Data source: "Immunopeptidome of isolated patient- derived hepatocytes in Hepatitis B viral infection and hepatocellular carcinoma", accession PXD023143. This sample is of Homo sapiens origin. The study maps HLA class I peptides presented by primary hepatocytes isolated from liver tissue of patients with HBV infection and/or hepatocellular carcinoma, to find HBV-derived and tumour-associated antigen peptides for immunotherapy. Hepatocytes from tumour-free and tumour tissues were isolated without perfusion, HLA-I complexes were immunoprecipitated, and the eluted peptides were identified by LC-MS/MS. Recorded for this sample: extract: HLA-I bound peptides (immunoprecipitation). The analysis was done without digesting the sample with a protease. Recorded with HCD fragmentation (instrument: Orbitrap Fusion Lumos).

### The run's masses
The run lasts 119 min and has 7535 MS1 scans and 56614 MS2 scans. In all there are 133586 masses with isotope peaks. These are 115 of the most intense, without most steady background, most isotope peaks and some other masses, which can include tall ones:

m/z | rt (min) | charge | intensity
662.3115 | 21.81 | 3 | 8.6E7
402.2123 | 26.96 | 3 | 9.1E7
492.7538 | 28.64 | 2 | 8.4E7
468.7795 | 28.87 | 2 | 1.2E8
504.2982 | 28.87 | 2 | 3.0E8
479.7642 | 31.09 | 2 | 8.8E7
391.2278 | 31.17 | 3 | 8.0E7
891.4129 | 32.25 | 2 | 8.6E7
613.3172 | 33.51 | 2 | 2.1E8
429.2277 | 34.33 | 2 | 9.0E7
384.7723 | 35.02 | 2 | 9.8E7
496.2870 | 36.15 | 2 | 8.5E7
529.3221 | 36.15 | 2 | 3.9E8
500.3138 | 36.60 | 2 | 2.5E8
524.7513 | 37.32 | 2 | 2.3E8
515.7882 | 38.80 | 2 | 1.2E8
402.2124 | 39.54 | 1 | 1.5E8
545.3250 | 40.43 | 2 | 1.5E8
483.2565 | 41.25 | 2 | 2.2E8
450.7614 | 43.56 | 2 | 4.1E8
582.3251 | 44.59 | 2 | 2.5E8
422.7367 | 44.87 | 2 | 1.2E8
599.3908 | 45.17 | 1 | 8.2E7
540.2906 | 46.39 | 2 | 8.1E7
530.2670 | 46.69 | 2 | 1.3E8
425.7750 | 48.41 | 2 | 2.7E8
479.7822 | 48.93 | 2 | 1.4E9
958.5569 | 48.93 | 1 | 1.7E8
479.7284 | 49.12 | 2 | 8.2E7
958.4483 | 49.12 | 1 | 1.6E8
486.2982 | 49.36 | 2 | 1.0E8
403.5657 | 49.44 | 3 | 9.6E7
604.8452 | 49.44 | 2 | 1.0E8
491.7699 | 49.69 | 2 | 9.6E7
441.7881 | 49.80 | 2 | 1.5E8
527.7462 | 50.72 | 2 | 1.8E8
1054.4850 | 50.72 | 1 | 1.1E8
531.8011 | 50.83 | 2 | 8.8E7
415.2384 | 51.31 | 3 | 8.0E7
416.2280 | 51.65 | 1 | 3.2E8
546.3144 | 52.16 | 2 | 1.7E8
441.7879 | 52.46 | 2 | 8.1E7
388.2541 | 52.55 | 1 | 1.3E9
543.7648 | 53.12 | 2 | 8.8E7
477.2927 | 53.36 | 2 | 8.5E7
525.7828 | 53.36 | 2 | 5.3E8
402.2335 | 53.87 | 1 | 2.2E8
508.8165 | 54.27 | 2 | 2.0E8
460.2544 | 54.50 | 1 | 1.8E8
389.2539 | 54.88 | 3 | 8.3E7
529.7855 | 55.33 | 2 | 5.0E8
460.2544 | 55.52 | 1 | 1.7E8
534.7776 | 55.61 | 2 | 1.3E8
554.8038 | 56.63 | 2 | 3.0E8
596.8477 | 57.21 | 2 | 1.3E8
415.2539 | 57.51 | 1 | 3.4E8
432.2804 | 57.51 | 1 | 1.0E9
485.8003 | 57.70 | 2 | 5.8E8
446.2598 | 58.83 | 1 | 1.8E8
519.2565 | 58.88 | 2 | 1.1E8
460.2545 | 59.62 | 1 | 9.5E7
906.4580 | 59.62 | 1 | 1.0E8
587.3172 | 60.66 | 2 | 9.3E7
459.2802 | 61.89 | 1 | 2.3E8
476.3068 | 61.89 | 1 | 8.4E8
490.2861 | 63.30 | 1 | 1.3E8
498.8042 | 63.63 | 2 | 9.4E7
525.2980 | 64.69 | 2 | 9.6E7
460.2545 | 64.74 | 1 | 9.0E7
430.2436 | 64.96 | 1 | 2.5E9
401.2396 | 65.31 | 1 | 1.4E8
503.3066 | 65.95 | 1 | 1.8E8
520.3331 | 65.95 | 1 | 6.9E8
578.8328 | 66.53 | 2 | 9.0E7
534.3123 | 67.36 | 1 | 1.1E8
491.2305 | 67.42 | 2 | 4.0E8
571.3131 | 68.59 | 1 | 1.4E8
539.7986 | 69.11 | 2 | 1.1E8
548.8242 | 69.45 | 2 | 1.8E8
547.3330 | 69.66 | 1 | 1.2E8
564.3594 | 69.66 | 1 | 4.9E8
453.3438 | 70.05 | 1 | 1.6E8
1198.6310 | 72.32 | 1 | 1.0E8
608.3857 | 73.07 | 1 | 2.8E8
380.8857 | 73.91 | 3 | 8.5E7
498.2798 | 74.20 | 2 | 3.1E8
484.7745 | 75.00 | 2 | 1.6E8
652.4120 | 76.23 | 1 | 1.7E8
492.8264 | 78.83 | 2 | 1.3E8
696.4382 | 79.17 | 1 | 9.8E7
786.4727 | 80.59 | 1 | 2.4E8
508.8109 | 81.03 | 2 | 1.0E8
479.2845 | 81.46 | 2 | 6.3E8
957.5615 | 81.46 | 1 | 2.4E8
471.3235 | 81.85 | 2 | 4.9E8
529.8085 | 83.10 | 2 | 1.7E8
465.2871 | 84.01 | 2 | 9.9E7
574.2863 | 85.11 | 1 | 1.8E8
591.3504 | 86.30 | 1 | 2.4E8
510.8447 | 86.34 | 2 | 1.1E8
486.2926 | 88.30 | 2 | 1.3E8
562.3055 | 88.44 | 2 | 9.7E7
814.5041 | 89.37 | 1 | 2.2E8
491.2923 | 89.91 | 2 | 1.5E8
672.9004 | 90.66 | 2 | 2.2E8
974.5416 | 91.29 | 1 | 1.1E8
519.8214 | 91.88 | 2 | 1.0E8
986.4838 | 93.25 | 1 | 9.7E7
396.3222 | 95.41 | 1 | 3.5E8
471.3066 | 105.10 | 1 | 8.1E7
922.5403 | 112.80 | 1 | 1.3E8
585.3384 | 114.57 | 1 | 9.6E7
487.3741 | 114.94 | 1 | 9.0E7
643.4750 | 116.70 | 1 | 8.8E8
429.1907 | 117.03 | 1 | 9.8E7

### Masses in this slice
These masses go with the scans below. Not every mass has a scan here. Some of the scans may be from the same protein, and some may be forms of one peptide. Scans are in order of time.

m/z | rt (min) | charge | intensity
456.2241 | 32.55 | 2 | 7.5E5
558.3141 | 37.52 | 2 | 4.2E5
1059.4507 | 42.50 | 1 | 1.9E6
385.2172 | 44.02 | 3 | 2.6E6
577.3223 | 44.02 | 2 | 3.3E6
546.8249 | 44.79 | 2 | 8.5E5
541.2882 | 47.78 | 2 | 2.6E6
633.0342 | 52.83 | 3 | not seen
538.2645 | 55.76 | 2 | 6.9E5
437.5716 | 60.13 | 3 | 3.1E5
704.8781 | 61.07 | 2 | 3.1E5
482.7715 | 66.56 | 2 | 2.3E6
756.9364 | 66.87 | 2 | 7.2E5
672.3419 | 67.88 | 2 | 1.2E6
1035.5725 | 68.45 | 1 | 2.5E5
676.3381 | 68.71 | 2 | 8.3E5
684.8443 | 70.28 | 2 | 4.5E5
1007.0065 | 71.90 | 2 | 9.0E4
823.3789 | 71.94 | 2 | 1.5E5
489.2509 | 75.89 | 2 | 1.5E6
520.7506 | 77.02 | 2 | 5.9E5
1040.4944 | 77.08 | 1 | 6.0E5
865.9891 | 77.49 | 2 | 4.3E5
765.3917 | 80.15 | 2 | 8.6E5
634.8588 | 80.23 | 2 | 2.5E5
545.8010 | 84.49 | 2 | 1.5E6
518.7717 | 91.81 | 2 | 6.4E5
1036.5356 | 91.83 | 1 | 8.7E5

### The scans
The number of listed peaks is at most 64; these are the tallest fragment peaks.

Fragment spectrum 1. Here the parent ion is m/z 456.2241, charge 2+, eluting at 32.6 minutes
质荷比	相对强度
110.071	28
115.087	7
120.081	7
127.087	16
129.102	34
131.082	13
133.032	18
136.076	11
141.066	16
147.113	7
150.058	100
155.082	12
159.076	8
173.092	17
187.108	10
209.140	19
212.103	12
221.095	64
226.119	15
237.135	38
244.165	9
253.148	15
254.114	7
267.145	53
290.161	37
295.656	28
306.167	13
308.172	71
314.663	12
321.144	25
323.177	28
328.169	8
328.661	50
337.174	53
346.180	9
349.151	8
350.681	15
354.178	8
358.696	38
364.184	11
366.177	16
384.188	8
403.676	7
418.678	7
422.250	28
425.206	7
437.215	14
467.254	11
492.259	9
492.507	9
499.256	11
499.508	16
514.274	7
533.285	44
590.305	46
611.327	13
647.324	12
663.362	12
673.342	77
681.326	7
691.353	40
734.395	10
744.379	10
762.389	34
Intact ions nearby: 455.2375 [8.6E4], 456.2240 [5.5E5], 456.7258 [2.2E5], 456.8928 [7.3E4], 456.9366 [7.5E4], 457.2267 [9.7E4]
Explained peaks:
  150.058 y1 +M
  221.095 y2 +A
  237.135 b2 +HV
  308.172 b3 +A
  533.285 b5 +PQ
  267.145 b5^2+
  590.305 b6 +G
  295.656 b6^2+
  691.353 b7 +T
  346.180 b7^2+
  762.389 b8 +A
  290.161 b3-H2O
  673.342 b7-H2O
  337.174 b7-H2O^2+
  744.379 b8-H2O
  209.140 a2
  734.395 a8
  131.082 GT-CO internal
  141.066 GT-H2O internal
  155.082 TA-H2O internal
  159.076 GT internal
  173.092 TA internal
  226.119 PQ internal
  354.178 APQG internal
  384.188 PQGT internal
  110.071 immonium H
Candidate peptides: {"HVAPQGTAM": "confident, 99%"}
From: Complement component C8 gamma chain (C8G, P07360)

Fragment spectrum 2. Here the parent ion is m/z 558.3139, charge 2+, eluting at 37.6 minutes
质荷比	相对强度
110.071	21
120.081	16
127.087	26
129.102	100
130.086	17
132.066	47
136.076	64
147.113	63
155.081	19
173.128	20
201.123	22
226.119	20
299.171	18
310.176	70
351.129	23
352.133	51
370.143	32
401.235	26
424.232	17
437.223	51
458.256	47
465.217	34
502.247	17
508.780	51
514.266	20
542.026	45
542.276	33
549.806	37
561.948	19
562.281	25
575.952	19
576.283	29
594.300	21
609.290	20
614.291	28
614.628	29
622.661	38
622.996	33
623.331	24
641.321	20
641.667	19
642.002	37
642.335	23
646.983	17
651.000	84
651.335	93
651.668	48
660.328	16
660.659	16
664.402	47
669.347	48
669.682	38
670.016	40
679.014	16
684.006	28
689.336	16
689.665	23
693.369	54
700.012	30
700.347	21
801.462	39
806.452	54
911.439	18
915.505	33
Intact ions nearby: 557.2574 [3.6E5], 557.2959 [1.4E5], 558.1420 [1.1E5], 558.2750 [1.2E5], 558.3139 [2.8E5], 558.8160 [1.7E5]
Explained peaks:
  147.113 y1 +K
  310.176 y2 +Y
  664.402 y6
  801.462 y7 +H
  401.235 y7^2+
  915.505 y8 +N
  458.256 y8^2+
  508.780 y9^2+ +T
  201.123 b2 +VT
  693.369 b7
  806.452 b8 +I
  129.102 y1-H2O
  130.086 y1-NH3
  173.128 a2
  549.806 precursor-NH3^2+
  110.071 immonium H
  136.076 immonium Y
Candidate peptides: {"VTNHGALIYK": "confident, 99%"}
From: E3 ubiquitin-protein ligase TRIM22 (TRIM22, Q8IYM9)

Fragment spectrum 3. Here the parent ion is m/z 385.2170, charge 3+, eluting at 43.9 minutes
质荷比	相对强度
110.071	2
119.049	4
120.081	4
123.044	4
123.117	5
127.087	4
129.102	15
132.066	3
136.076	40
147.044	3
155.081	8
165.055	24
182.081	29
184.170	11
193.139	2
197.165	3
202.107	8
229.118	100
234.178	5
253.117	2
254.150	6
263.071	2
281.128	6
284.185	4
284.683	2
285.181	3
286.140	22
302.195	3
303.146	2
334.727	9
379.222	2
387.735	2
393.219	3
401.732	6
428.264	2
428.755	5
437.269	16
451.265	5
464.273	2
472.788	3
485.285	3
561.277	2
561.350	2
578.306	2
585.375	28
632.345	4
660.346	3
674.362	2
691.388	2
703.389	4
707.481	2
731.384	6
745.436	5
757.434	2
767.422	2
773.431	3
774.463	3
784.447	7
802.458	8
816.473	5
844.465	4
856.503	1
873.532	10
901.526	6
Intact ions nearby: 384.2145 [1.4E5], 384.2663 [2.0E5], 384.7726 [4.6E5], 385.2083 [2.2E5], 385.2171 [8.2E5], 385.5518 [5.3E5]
Explained peaks:
  182.081 y1 +Y
  253.117 y2 +A
  561.350 b4
  802.458 b7 +PGS
  401.732 b7^2+
  901.526 b8 +V
  451.265 b8^2+
  731.384 y7-H2O
  784.447 b7-H2O
  393.219 b7-NH3^2+
  774.463 a7
  873.532 a8
  136.076 immonium Y
Candidate peptides: {"KLYRPGSVAY": "fairly confident, 90%"}
From: ATP-citrate synthase (ACLY, P53396)

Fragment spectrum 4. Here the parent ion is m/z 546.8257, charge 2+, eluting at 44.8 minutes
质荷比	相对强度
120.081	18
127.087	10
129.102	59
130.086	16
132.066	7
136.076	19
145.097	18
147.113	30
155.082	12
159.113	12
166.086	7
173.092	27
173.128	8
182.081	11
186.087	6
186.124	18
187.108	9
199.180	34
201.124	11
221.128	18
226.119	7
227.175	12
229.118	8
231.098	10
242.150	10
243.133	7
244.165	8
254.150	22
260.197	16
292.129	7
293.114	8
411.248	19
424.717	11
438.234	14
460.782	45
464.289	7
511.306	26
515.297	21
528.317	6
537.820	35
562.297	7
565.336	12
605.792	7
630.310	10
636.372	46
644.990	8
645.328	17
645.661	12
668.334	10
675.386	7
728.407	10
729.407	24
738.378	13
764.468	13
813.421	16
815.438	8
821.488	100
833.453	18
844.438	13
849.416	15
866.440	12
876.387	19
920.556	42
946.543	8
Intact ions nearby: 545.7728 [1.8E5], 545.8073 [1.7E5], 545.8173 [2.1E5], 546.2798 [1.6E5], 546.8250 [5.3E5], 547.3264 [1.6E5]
Explained peaks:
  147.113 y1 +K
  260.197 y2 +L
  464.289 y4 +GF
  565.336 y5 +T
  636.372 y6 +A
  764.468 y7 +K
  821.488 y8 +G
  411.248 y8^2+
  920.556 y9 +V
  460.782 y9^2+
  511.306 y10^2+ +T
  173.092 b2 +AT
  528.317 b6
  833.453 b9 +TGF
  946.543 b10 +L
  129.102 y1-H2O
  130.086 y1-NH3
  155.082 b2-H2O
  254.150 b3-H2O
  815.438 b9-H2O
  145.097 a2
  244.165 a3
  537.820 precursor-H2O^2+
  173.128 TV-CO internal
  186.124 GK internal
  201.124 TV internal
  120.081 immonium F
Candidate peptides: {"ATVGKATGFLK": "confident, 99%"}
From: ATP-citrate synthase (ACLY, P53396)

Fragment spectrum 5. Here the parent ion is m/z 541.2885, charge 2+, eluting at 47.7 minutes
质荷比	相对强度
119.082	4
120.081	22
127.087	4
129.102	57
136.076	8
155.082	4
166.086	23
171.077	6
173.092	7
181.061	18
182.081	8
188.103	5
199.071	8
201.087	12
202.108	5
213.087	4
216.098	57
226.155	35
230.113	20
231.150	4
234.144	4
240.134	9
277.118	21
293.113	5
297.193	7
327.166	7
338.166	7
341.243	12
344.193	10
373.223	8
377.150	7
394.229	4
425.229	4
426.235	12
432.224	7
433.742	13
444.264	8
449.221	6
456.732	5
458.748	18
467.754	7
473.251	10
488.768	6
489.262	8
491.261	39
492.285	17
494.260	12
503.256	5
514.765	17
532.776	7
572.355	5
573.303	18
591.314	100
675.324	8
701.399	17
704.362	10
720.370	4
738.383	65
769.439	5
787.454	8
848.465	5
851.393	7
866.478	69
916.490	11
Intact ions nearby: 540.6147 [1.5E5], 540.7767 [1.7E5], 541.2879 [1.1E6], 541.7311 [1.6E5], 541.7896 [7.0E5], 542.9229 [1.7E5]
Explained peaks:
  166.086 y1 +F
  494.260 y4 +KAE
  591.314 y5 +P
  738.383 y6 +F
  866.478 y7 +K
  433.742 y7^2+
  216.098 b2 +SQ
  344.193 b3 +K
  491.261 b4 +F
  394.229 b7^2+ +PKA
  916.490 b8 +E
  458.748 b8^2+
  277.118 y2-H2O
  573.303 y5-H2O
  720.370 y6-H2O
  848.465 y7-H2O
  425.229 y7-NH3^2+
  488.768 y8-H2O^2+
  489.262 y8-NH3^2+
  199.071 b2-NH3
  327.166 b3-NH3
  473.251 b4-H2O
  769.439 b7-H2O
  188.103 a2
  532.776 precursor-NH3^2+
  173.092 AE-CO internal
  201.087 AE internal
  226.155 PK internal
  297.193 PKA internal
  373.223 KFP internal
  426.235 PKAE internal
  444.264 FPKA internal
  120.081 immonium F
Candidate peptides: {"SQKFPKAEF": "confident, 99%"}
From: Albumin (ALB, P02769, Bos taurus), a common contaminant

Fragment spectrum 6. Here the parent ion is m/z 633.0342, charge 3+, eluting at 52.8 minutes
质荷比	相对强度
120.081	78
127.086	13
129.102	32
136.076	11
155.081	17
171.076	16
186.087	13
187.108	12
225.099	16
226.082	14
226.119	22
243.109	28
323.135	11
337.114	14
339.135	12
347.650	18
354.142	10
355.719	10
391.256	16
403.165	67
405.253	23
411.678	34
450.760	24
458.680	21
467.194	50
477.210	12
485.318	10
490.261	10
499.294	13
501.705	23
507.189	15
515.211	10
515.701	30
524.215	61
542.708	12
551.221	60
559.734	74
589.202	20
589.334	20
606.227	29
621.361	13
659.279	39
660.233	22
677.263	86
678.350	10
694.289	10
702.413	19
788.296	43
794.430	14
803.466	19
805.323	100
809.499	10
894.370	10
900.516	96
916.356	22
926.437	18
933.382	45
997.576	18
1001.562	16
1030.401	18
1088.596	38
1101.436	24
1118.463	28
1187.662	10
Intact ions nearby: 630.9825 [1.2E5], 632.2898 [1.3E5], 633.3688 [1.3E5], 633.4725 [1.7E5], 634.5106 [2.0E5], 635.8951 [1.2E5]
Explained peaks:
  490.261 y4
  589.334 y5 +V
  702.413 y6 +L
  803.466 y7 +T
  900.516 y8 +P
  450.760 y8^2+
  1001.562 y9 +T
  1088.596 y10 +S
  1187.662 y11 +V
  485.318 b4
  355.719 b6^2+ +PQ
  809.499 b7 +V
  405.253 b7^2+
  997.576 b9 +ST
  499.294 b9^2+
Candidate peptides: {"TRKVPQVSTPTLVEVSR": "confident, 99%"}
From: Albumin (ALB, P02769, Bos taurus), a common contaminant

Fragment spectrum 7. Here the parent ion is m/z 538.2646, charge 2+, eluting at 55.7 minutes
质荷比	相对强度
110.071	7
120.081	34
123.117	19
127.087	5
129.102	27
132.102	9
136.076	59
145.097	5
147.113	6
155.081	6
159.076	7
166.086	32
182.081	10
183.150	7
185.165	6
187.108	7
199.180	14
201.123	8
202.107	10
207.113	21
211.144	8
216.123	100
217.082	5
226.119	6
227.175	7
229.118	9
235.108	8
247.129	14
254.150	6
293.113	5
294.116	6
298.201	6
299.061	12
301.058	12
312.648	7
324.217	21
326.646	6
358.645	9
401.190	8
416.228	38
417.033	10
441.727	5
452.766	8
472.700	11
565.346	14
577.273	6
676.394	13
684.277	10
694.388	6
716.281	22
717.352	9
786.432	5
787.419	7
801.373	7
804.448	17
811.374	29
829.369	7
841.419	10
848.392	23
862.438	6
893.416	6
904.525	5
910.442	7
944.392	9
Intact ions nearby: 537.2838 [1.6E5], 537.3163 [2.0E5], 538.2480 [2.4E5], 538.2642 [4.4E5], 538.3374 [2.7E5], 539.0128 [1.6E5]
Explained peaks:
  166.086 y1 +F
  841.419 y7
  235.108 b2 +YA
  811.374 b7
  910.442 b8 +V
  893.416 b8-NH3
  207.113 a2
  120.081 immonium F
  136.076 immonium Y
Candidate peptides: {"YANKYNGVF": "fairly confident, 90%"}
From: Albumin (ALB, P02769, Bos taurus), a common contaminant

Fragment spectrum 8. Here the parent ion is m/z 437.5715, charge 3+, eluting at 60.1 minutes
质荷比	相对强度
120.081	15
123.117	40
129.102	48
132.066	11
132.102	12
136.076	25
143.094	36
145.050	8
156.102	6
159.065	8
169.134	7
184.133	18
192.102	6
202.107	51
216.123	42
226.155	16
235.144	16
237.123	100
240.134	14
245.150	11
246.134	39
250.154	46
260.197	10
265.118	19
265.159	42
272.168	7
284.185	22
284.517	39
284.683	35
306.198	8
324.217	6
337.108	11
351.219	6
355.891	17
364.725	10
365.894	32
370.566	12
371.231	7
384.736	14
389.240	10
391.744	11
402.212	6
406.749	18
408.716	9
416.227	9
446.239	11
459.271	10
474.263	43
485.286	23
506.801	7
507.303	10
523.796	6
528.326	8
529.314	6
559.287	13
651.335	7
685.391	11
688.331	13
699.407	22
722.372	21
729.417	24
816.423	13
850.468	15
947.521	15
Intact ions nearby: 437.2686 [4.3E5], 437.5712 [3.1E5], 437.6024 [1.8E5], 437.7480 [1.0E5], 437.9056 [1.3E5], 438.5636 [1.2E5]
Explained peaks:
  132.102 y1 +L
  260.197 y2 +K
  389.240 y3 +E
  651.335 y5 +FD
  722.372 y6 +A
  850.468 y7 +K
  947.521 y8 +P
  474.263 y8^2+
  523.796 y9^2+ +V
  265.118 b2 +TY
  371.231 y3-H2O
  237.123 a2
  559.287 PKAFD internal
  688.331 PKAFDE internal
  120.081 immonium F
  136.076 immonium Y
Candidate peptides: {"TYVPKAFDEKL": "confident, 99%"}
From: Albumin (ALB, P02769, Bos taurus), a common contaminant

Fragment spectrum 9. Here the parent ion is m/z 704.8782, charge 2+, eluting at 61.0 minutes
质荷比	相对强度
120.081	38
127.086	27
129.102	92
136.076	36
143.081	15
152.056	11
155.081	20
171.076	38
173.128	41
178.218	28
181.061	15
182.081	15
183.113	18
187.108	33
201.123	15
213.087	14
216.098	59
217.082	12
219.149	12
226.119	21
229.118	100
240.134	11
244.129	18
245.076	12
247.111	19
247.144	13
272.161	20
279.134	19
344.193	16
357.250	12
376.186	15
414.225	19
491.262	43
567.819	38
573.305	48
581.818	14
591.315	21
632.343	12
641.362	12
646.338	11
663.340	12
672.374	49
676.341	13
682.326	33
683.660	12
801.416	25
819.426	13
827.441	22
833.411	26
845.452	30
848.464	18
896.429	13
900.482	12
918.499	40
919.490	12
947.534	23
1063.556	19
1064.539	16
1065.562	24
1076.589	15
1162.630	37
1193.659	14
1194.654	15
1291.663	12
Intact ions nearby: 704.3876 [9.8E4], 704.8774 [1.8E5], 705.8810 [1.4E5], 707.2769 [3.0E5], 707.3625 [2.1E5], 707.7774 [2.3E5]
Compared with scan 5, the neutral mass is about 327.18 Da heavier. Recurring here: that scan's b2, b3 and b4. Moved by the same mass: that scan's y5 to 918.499 (y8 here), y6 to 1065.562 (y9 here), y7 to 1193.659 (y10 here).
Explained peaks:
  918.499 y8
  1065.562 y9 +F
  1193.659 y10 +K
  216.098 b2 +SQ
  344.193 b3 +K
  491.262 b4 +F
  1063.556 b9
  1162.630 b10 +V
  581.818 b10^2+
  1291.663 b11 +E
  646.338 b11^2+
  229.118 y2-H2O
  900.482 y8-H2O
  573.305 b10-NH3^2+
  376.186 EFV internal
  672.374 PKAEFV internal
  120.081 immonium F
  1194.654 y10 13C
Candidate peptides: {"SQKFPKAEFVEV": "fairly confident, 95%", "SQKFPKEAFVEV": "doubtful, 5%"}
From: Albumin (ALB, P02769, Bos taurus), a common contaminant

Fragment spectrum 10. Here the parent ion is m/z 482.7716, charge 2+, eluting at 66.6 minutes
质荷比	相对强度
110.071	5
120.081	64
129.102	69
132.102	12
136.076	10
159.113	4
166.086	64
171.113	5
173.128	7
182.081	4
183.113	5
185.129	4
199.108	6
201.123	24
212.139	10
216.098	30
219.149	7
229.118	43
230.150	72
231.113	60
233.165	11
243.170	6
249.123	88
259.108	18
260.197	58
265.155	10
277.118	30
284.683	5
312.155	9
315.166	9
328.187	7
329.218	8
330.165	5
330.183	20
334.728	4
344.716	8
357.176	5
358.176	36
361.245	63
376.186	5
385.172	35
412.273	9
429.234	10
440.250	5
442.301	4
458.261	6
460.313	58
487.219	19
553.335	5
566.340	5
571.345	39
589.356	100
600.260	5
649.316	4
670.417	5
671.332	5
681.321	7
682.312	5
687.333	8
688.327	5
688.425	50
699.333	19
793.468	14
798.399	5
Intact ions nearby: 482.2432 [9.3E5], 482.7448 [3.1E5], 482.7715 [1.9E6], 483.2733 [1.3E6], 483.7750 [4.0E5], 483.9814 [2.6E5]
Explained peaks:
  132.102 y1 +L
  260.197 y2 +K
  361.245 y3 +T
  460.313 y4 +V
  589.356 y5 +E
  688.425 y6 +V
  344.716 y6^2+
  277.118 b2 +EF
  376.186 b3 +V
  243.170 y2-NH3
  442.301 y4-H2O
  571.345 y5-H2O
  670.417 y6-H2O
  259.108 b2-H2O
  358.176 b3-H2O
  487.219 b4-H2O
  687.333 b6-H2O
  249.123 a2
  173.128 VT-CO internal
  183.113 VT-H2O internal
  201.123 VT internal
  212.139 TK-H2O internal
  229.118 VE internal
  230.150 TK internal
  312.155 EVT-H2O internal
  328.187 VEV internal
  329.218 VTK internal
  330.165 EVT internal
  429.234 VEVT internal
  458.261 EVTK internal
  120.081 immonium F
Candidate peptides: {"EFVEVTKL": "confident, 99%"}
From: Albumin (ALB, P02769, Bos taurus), a common contaminant

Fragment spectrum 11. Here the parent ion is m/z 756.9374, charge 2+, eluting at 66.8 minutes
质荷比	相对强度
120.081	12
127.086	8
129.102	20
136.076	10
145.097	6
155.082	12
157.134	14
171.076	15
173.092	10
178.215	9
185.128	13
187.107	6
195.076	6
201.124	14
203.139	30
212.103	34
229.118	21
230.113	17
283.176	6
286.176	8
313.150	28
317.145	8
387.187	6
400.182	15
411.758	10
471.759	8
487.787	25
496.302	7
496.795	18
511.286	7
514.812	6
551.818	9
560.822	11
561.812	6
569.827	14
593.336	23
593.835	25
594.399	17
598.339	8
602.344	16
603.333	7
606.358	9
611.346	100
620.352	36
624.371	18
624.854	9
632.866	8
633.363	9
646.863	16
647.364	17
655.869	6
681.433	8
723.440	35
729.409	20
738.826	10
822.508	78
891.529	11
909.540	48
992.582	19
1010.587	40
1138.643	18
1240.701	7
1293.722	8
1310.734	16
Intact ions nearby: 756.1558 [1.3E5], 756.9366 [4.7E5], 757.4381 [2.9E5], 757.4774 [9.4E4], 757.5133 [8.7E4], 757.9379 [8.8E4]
Explained peaks:
  203.139 y2 +LA
  229.118 b2 +VE
  511.286 b5 +GPK
  624.371 b6 +L
  723.440 b7 +V
  822.508 b8 +V
  411.758 b8^2+
  909.540 b9 +S
  1010.587 b10 +T
  1138.643 b11 +Q
  569.827 b11^2+
  620.352 b12^2+ +T
  1310.734 b13 +A
  655.869 b13^2+
  185.128 y2-H2O
  606.358 b6-H2O
  891.529 b9-H2O
  992.582 b10-H2O
  496.795 b10-H2O^2+
  560.822 b11-H2O^2+
  611.346 b12-H2O^2+
  646.863 b13-H2O^2+
  201.124 a2
  127.086 GP-CO internal
  145.097 TA-CO internal
  155.082 GP internal
  173.092 TA internal
  187.107 VS internal
  212.103 TQ-H2O internal
  230.113 TQ internal
  283.176 GPK internal
  286.176 VVS internal
  317.145 STQ internal
  647.364 b13-H2O^2+ 13C
Candidate peptides: {"VEGPKLVVSTQTALA": "confident, 99%"}
From: Albumin (ALB, P02769, Bos taurus), a common contaminant

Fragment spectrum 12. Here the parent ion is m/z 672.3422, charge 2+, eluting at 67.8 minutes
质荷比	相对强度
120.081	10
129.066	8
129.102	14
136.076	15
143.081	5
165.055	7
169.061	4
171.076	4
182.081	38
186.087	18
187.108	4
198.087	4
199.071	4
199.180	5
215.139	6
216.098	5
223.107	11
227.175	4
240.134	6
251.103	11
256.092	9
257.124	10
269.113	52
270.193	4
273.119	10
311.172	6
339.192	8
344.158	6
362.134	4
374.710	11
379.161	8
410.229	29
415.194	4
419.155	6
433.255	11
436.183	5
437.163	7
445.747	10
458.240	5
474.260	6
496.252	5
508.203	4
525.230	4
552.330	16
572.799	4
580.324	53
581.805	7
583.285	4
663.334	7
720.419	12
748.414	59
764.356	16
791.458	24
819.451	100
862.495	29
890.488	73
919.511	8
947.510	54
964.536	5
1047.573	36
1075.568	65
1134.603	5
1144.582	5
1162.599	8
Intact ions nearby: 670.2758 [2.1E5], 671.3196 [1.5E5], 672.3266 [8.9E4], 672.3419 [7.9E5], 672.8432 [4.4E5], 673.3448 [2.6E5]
Explained peaks:
  182.081 y1 +Y
  269.113 y2 +S
  525.230 y5 +AGQ
  764.356 y8 +PAA
  270.193 b2 +RL
  433.255 b3 +Y
  580.324 b4 +F
  748.414 b6 +PA
  374.710 b6^2+
  819.451 b7 +A
  410.229 b7^2+
  890.488 b8 +A
  445.747 b8^2+
  947.510 b9 +G
  474.260 b9^2+
  1075.568 b10 +Q
  1162.599 b11 +S
  581.805 b11^2+
  251.103 y2-H2O
  379.161 y3-H2O
  436.183 y4-H2O
  437.163 y4-NH3
  508.203 y5-NH3
  1144.582 b11-H2O
  572.799 b11-H2O^2+
  552.330 a4
  720.419 a6
  791.458 a7
  862.495 a8
  919.511 a9
  1047.573 a10
  1134.603 a11
  663.334 precursor-H2O^2+
  129.066 AG internal
  143.081 AA internal
  186.087 GQ internal
  198.087 QS-H2O internal
  216.098 QS internal
  240.134 PAA internal
  257.124 AGQ internal
  273.119 GQS internal
  311.172 PAAA internal
  344.158 AGQS internal
  496.252 PAAAGQ internal
  120.081 immonium F
  136.076 immonium Y
Candidate peptides: {"RLYFPAAAGQSY": "confident, 99%"}
From: Complement factor H-related protein 4 (CFHR4, Q92496)

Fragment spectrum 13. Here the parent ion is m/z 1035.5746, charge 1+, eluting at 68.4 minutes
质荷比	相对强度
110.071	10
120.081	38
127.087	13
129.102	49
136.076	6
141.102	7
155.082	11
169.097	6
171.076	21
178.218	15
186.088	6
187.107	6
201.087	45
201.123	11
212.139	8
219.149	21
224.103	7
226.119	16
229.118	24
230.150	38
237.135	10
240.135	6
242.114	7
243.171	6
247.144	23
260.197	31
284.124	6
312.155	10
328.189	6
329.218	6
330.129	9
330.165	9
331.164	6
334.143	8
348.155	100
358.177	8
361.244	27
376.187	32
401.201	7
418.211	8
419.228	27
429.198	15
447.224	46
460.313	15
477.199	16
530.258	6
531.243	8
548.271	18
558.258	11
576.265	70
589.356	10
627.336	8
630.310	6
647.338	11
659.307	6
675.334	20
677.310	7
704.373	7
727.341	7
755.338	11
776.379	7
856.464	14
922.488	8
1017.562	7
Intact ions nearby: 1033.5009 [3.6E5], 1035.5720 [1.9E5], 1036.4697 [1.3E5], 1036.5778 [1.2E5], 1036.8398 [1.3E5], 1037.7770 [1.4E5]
Compared with scan 10, the neutral mass is about 71.04 Da heavier. Shared peaks include that scan's y2, y3, y4 and y5. Moved by the same mass: scan 10's b2 to 348.155 (b3 here), b3 to 447.224 (b4 here).
Explained peaks:
  260.197 y2 +KL
  361.244 y3 +T
  460.313 y4 +V
  589.356 y5 +E
  201.087 b2 +AE
  348.155 b3 +F
  447.224 b4 +V
  576.265 b5 +E
  675.334 b6 +V
  776.379 b7 +T
  558.258 b5-H2O
  419.228 a4
  548.271 a5
  647.338 a6
  1017.562 precursor-H2O
  201.123 VT internal
  212.139 TK-H2O internal
  219.149 FV-CO internal
  229.118 VE internal
  230.150 TK internal
  247.144 FV internal
  312.155 EVT-H2O internal
  328.189 VEV internal
  329.218 VTK internal
  330.165 EVT internal
  358.177 EFV-H2O internal
  376.187 EFV internal
  120.081 immonium F
Candidate peptides: {"AEFVEVTKL": "confident, 99%"}
From: Albumin (ALB, P02769, Bos taurus), a common contaminant

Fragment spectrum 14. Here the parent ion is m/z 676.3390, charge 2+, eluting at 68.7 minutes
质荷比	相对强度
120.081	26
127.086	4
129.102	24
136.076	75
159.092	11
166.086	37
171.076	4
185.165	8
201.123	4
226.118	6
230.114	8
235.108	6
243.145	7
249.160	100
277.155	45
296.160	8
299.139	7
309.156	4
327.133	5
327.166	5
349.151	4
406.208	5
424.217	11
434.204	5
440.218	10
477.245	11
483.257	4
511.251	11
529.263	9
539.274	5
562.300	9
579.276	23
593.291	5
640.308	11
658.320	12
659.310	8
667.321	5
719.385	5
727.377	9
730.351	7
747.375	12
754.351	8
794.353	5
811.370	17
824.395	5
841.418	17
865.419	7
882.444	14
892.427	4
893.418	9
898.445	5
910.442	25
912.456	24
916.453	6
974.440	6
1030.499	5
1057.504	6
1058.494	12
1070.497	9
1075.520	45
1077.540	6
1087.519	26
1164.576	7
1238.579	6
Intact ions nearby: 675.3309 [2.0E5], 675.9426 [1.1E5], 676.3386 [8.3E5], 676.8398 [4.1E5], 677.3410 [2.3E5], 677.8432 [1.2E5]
Relative to scan 7, the neutral mass is about 276.15 Da heavier. Recurring here: that scan's y1 and y7. Moved by the same mass: that scan's b2 to 511.251 (b4 here), b7 to 1087.519 (b9 here).
Explained peaks:
  166.086 y1 +F
  727.377 y6
  841.418 y7 +N
  912.456 y8 +A
  1075.520 y9 +Y
  1238.579 y10 +Y
  277.155 b2 +LY
  440.218 b3 +Y
  511.251 b4 +A
  916.453 b7 +NKY
  1030.499 b8 +N
  1087.519 b9 +G
  824.395 y7-NH3
  1058.494 y9-NH3
  898.445 b7-H2O
  1070.497 b9-NH3
  249.160 a2
  483.257 a4
  235.108 YA internal
  243.145 NK internal
  299.139 YY-CO internal
  327.133 YY internal
  349.151 YAN internal
  406.208 NKY internal
  434.204 YNGV internal
  477.245 YANK internal
  120.081 immonium F
  136.076 immonium Y
Candidate peptides: {"LYYANKYNGVF": "confident, 99%"}
From: Albumin (ALB, P02769, Bos taurus), a common contaminant

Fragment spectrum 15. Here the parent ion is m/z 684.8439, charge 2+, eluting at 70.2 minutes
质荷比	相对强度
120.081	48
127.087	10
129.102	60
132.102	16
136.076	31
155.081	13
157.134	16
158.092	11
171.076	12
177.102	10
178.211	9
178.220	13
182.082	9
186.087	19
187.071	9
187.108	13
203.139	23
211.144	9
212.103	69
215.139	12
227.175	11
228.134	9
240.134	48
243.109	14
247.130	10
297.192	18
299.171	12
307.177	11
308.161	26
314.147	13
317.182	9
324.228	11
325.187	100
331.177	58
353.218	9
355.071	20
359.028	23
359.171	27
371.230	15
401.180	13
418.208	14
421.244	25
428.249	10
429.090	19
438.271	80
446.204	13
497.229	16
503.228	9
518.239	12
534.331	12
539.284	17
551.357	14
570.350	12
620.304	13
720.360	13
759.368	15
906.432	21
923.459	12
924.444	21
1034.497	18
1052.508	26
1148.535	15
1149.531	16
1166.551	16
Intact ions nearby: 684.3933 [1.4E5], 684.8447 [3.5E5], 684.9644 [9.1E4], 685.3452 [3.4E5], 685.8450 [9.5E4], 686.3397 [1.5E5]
Explained peaks:
  132.102 y1 +L
  203.139 y2 +A
  317.182 y3 +N
  371.230 b3 +EKL
  428.249 b4 +G
  720.360 b6 +EY
  924.444 b8 +GF
  1052.508 b9 +Q
  1166.551 b10 +N
  299.171 y3-H2O
  240.134 b2-H2O
  353.218 b3-H2O
  539.284 b5-H2O
  759.368 b7-H2O
  906.432 b8-H2O
  1034.497 b9-H2O
  518.239 b9-NH3^2+
  1148.535 b10-H2O
  1149.531 b10-NH3
  314.147 QNA internal
  120.081 immonium F
  136.076 immonium Y
Candidate peptides: {"EKLGEYGFQNAL": "confident, 99%"}
From: Albumin (ALB, P02769, Bos taurus), a common contaminant

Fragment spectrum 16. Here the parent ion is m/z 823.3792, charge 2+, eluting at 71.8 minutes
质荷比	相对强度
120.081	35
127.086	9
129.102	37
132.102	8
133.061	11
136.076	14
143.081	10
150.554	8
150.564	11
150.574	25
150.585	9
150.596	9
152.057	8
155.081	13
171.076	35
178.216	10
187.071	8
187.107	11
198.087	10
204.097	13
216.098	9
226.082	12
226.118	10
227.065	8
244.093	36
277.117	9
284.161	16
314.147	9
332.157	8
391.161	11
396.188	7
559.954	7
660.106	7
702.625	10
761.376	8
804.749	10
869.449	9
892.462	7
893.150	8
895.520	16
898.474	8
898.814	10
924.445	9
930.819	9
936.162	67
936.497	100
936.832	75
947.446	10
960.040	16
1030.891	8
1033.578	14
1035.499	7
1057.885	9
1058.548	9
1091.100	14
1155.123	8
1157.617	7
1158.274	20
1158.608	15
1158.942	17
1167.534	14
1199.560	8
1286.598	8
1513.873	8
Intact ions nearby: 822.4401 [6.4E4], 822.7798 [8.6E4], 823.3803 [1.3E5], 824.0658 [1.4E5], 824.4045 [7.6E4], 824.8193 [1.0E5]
Explained peaks:
  204.097 y2 +NA
  332.157 y3 +Q
  244.093 b2 +DQ
  391.161 b3 +F
  761.376 b6 +EKL
  947.446 b8 +GE
  1167.534 b10 +YG
  187.071 y2-NH3
  314.147 y3-H2O
  226.082 b2-H2O
  227.065 b2-NH3
  216.098 a2
  120.081 immonium F
  136.076 immonium Y
Candidate peptides: {"DQFEKLGEYGFQNA": "confident, 99%"}
From: Albumin (ALB, P02769, Bos taurus), a common contaminant

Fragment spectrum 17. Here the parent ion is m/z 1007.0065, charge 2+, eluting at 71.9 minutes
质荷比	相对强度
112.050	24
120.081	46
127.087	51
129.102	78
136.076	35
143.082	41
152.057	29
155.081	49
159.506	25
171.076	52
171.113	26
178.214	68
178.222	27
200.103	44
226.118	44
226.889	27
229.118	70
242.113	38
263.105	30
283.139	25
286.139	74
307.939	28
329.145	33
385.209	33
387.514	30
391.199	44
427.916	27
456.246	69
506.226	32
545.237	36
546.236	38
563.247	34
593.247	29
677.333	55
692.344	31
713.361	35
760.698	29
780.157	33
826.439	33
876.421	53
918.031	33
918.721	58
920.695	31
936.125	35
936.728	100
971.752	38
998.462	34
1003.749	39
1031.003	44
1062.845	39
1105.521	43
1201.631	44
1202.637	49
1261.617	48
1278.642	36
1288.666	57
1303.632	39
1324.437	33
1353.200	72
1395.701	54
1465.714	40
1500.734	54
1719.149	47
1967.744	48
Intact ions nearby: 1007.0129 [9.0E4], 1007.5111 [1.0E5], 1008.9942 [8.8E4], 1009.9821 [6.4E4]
Explained peaks: none made
Candidate peptides: no reliable match

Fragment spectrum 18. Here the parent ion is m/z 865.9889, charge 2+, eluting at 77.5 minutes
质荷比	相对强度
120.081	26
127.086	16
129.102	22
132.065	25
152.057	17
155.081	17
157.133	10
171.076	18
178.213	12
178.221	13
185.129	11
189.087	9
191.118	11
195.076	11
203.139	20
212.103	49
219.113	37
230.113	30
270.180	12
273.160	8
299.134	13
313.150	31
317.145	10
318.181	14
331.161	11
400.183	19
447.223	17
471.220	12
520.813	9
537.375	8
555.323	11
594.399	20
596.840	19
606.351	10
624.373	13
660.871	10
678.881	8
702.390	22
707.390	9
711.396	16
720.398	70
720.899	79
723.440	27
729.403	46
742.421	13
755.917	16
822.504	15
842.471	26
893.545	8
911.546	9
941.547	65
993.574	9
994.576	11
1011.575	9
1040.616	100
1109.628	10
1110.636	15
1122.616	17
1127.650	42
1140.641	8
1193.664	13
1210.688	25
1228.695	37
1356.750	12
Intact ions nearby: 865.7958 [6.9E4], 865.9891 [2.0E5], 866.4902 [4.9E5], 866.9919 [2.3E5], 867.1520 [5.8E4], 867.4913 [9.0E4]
Against scan 11, the neutral mass is about 218.10 Da heavier. Recurring here: that scan's y2. Moved by the same mass: scan 11's b2 to 447.223 (b4 here), b5 to 729.403 (b7 here), b6 to 842.471 (b8 here), b7 to 941.547 (b9 here), b8 to 1040.616 (b10 here).
Explained peaks:
  203.139 y2 +LA
  219.113 b2 +FA
  318.181 b3 +V
  447.223 b4 +E
  729.403 b7 +GPK
  842.471 b8 +L
  941.547 b9 +V
  1040.616 b10 +V
  520.813 b10^2+
  1127.650 b11 +S
  1228.695 b12 +T
  1356.750 b13 +Q
  678.881 b13^2+
  185.129 y2-H2O
  1109.628 b11-H2O
  1110.636 b11-NH3
  555.323 b11-H2O^2+
  1210.688 b12-H2O
  720.398 b14-H2O^2+
  720.899 b14-NH3^2+
  755.917 b15-H2O^2+
  191.118 a2
  127.086 GP-CO internal
  155.081 GP internal
  171.076 ST-H2O internal
  189.087 ST internal
  212.103 TQ-H2O internal
  230.113 TQ internal
  299.134 STQ-H2O internal
  313.150 TQT-H2O internal
  317.145 STQ internal
  331.161 TQT internal
  537.375 PKLVV internal
  120.081 immonium F
Candidate peptides: {"FAVEGPKLVVSTQTALA": "confident, 99%"}
From: Albumin (ALB, P02769, Bos taurus), a common contaminant

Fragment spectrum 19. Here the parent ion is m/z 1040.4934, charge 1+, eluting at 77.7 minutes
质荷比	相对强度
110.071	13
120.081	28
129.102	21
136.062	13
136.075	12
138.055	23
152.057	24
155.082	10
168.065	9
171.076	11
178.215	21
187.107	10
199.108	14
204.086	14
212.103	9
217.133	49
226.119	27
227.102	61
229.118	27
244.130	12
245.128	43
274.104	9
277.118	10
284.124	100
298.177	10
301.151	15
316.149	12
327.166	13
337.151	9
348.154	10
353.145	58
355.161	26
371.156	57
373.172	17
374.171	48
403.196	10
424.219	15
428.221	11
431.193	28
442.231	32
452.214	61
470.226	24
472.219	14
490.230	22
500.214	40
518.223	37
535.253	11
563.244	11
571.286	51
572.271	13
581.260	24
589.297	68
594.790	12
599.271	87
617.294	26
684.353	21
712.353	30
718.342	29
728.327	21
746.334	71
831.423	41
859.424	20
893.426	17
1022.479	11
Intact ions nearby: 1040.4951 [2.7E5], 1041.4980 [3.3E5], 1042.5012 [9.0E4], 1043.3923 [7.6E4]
Explained peaks:
  893.426 y8
  245.128 b2 +FP
  374.171 b3 +E
  431.193 b4 +G
  518.223 b5 +S
  617.294 b6 +V
  746.334 b7 +E
  859.424 b8 +L
  500.214 b5-H2O
  728.327 b7-H2O
  217.133 a2
  403.196 a4
  490.230 a5
  589.297 a6
  718.342 a7
  831.423 a8
  1022.479 precursor-H2O
  226.119 GSV-H2O internal
  244.130 GSV internal
  274.104 EGS internal
  284.124 PEG internal
  316.149 SVE internal
  371.156 PEGS internal
  373.172 EGSV internal
  470.226 PEGSV internal
  599.271 PEGSVE internal
  120.081 immonium F
  136.075 immonium Y
Candidate peptides: {"FPEGSVELY": "confident, 99%"}
From: Small ribosomal subunit protein uS3 (RPS3, P23396)

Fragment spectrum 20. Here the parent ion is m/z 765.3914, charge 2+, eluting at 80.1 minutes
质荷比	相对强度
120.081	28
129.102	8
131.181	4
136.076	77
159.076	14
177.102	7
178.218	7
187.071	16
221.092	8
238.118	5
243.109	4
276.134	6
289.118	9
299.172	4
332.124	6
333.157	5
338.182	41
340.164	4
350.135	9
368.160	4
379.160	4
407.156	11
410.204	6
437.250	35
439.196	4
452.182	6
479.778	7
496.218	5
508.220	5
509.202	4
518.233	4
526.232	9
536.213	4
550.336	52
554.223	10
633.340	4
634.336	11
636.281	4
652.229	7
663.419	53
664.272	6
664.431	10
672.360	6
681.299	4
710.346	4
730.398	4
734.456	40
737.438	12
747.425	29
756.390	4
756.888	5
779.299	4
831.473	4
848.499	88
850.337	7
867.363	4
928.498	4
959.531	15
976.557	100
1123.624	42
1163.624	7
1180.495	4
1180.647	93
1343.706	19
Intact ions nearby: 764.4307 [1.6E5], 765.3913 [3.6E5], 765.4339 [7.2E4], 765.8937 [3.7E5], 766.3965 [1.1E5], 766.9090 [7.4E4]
Explained peaks:
  338.182 y2 +RY
  437.250 y3 +V
  550.336 y4 +I
  663.419 y5 +L
  734.456 y6 +A
  848.499 y7 +N
  976.557 y8 +Q
  1123.624 y9 +F
  1180.647 y10 +G
  1343.706 y11 +Y
  672.360 y11^2+
  187.071 b2 +GE
  350.135 b3 +Y
  407.156 b4 +G
  554.223 b5 +F
  867.363 b8 +QNA
  831.473 y7-NH3
  959.531 y8-NH3
  1163.624 y10-NH3
  332.124 b3-H2O
  536.213 b5-H2O
  664.272 b6-H2O
  779.299 b7-NH3
  850.337 b8-NH3
  159.076 a2
  379.160 a4
  526.232 a5
  756.390 precursor-H2O^2+
  221.092 YG internal
  243.109 QN internal
  276.134 FQ internal
  299.172 NAL internal
  333.157 GFQ internal
  368.160 YGF internal
  496.218 YGFQ internal
  120.081 immonium F
  136.076 immonium Y
  756.888 precursor-H2O^2+ 13C
Candidate peptides: {"GEYGFQNALIVRY": "confident, 99%"}
From: Albumin (ALB, P02769, Bos taurus), a common contaminant

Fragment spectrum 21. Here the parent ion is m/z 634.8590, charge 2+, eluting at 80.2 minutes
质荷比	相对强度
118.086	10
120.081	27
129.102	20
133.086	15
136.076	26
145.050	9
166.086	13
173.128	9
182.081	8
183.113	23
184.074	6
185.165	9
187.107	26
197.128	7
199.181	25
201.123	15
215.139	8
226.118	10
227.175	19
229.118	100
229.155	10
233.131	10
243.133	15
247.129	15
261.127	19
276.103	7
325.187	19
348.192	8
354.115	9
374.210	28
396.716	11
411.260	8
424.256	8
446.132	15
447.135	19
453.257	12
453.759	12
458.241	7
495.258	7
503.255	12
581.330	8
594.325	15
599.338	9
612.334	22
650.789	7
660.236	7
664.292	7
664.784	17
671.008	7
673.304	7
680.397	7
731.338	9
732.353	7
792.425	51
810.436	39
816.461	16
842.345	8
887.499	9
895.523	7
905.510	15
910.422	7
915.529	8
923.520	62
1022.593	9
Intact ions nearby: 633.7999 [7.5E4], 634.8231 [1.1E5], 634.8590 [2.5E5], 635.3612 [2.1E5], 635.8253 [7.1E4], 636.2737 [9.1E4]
Explained peaks:
  118.086 y1 +V
  247.129 y2 +E
  197.128 b2 +VP
  325.187 b3 +Q
  424.256 b4 +V
  612.334 b6 +ST
  810.436 b8 +PT
  923.520 b9 +L
  1022.593 b10 +V
  229.118 y2-H2O
  594.325 b6-H2O
  792.425 b8-H2O
  905.510 b9-H2O
  895.523 a9
  411.260 PTLV internal
Candidate peptides: {"VPQVSTPTLVEV": "confident, 98%"}
From: Albumin (ALB, P02769, Bos taurus), a common contaminant

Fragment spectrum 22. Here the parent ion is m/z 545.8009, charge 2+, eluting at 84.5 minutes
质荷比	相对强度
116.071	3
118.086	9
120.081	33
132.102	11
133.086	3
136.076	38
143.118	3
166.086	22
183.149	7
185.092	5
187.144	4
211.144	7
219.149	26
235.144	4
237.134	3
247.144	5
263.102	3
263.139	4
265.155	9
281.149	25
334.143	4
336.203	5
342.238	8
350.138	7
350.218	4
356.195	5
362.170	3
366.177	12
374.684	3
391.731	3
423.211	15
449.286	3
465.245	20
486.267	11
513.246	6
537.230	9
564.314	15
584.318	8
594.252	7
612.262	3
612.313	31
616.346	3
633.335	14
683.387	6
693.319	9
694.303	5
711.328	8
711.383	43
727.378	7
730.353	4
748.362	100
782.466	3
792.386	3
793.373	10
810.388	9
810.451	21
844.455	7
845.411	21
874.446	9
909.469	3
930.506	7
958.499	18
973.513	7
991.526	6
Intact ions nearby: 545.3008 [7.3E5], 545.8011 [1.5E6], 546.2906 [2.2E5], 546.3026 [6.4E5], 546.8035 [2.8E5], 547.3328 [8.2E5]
Explained peaks:
  118.086 y1 +V
  281.149 y2 +Y
  616.346 y5 +HVV
  844.455 y7 +DI
  991.526 y8 +F
  247.144 b2 +VF
  362.170 b3 +D
  612.313 b5 +IH
  711.383 b6 +V
  356.195 b6^2+
  810.451 b7 +V
  973.513 b8 +Y
  263.139 y2-H2O
  219.149 a2
  584.318 a5
  683.387 a6
  336.203 HVV internal
  350.218 IHV internal
  366.177 DIH internal
  449.286 IHVV internal
  465.245 DIHV internal
  513.246 FDIH internal
  120.081 immonium F
  136.076 immonium Y
Candidate peptides: {"VFDIHVVYV": "confident, 99%"}
From: Receptor-type tyrosine-protein phosphatase eta (PTPRJ, Q12913)
Apparently also in the isolation window: RTLDFDPLL, 2+, precursor 545.30. Ions: y1 132.102, y3 342.238, b4 486.267, b5 633.335, b6 748.362, b7 845.411, b8 958.499

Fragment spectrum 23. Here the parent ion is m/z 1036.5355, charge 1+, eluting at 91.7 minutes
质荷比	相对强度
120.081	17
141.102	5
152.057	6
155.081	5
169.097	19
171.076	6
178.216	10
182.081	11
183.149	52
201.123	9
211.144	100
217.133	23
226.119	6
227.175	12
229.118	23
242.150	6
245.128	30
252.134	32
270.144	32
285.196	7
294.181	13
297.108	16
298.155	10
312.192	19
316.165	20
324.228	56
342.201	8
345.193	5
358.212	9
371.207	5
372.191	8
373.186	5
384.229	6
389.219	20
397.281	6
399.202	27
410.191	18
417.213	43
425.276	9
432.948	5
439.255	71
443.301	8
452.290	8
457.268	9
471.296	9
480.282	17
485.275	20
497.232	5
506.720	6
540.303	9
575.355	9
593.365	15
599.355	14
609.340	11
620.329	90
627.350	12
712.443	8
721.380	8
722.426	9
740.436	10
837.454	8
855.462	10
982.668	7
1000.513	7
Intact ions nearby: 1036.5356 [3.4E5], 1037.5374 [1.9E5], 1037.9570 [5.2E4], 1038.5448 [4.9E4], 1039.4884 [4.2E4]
Explained peaks:
  182.081 y1 +Y
  297.108 y2 +D
  410.191 y3 +L
  620.329 y5 +PL
  721.380 y6 +T
  245.128 b2 +FP
  316.165 b3 +A
  417.213 b4 +T
  627.350 b6 +PL
  740.436 b7 +L
  855.462 b8 +D
  399.202 b4-H2O
  609.340 b6-H2O
  722.426 b7-H2O
  837.454 b8-H2O
  217.133 a2
  389.219 a4
  599.355 a6
  712.443 a7
  252.134 PAT-H2O internal
  270.144 PAT internal
  294.181 TPL-H2O internal
  312.192 TPL internal
  324.228 PLL internal
  342.201 LLD internal
  425.276 TPLL internal
  439.255 PLLD internal
  480.282 PATPL internal
  593.365 PATPLL internal
  120.081 immonium F
Candidate peptides: {"FPATPLLDY": "confident, 99%"}
From: ATP-citrate synthase (ACLY, P53396)

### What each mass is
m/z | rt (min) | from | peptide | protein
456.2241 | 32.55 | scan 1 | HVAPQGTAM | C8G
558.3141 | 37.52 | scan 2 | VTNHGALIYK | TRIM22
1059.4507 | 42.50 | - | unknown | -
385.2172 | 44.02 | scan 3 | KLYRPGSVAY | ACLY
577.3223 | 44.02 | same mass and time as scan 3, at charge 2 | KLYRPGSVAY | ACLY
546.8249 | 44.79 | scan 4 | ATVGKATGFLK | ACLY
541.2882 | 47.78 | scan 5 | SQKFPKAEF | ALB of Bos taurus, a contaminant
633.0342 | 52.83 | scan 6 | TRKVPQVSTPTLVEVSR | ALB of Bos taurus, a contaminant
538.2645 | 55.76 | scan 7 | YANKYNGVF | ALB of Bos taurus, a contaminant
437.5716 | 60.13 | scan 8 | TYVPKAFDEKL | ALB of Bos taurus, a contaminant
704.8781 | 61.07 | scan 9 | SQKFPKAEFVEV | ALB of Bos taurus, a contaminant
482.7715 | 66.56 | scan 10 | EFVEVTKL | ALB of Bos taurus, a contaminant
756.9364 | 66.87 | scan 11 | VEGPKLVVSTQTALA | ALB of Bos taurus, a contaminant
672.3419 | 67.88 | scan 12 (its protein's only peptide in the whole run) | RLYFPAAAGQSY | CFHR4 (rests on one peptide)
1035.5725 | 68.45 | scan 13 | AEFVEVTKL | ALB of Bos taurus, a contaminant
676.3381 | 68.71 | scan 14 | LYYANKYNGVF | ALB of Bos taurus, a contaminant
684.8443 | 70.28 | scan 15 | EKLGEYGFQNAL | ALB of Bos taurus, a contaminant
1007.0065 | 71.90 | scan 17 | unknown | -
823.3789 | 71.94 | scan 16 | DQFEKLGEYGFQNA | ALB of Bos taurus, a contaminant
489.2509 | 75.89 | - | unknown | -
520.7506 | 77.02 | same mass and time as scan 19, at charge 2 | FPEGSVELY | RPS3
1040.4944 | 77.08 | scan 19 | FPEGSVELY | RPS3
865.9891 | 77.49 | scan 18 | FAVEGPKLVVSTQTALA | ALB of Bos taurus, a contaminant
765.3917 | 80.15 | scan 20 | GEYGFQNALIVRY | ALB of Bos taurus, a contaminant
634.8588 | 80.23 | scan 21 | VPQVSTPTLVEV | ALB of Bos taurus, a contaminant
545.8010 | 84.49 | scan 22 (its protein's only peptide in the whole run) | VFDIHVVYV | PTPRJ (rests on one peptide)
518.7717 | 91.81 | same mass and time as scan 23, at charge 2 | FPATPLLDY | ACLY
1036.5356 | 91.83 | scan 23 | FPATPLLDY | ACLY

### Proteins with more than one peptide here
- Scans 3, 4 and 23: 3 peptides of ATP-citrate synthase (ACLY, P53396). These scans cover residues 93-103, 650-659 and 998-1006 of its 1101 residues.
- Scans 5, 6, 7, 8, 9, 10, 11, 13, 14, 15, 16, 18, 20 and 21: 14 peptides of Albumin (ALB, P02769, Bos taurus), a common contaminant. These scans cover residues 178-188, 243-257, 416-451, 519-529 and 591-607 of its 607 residues.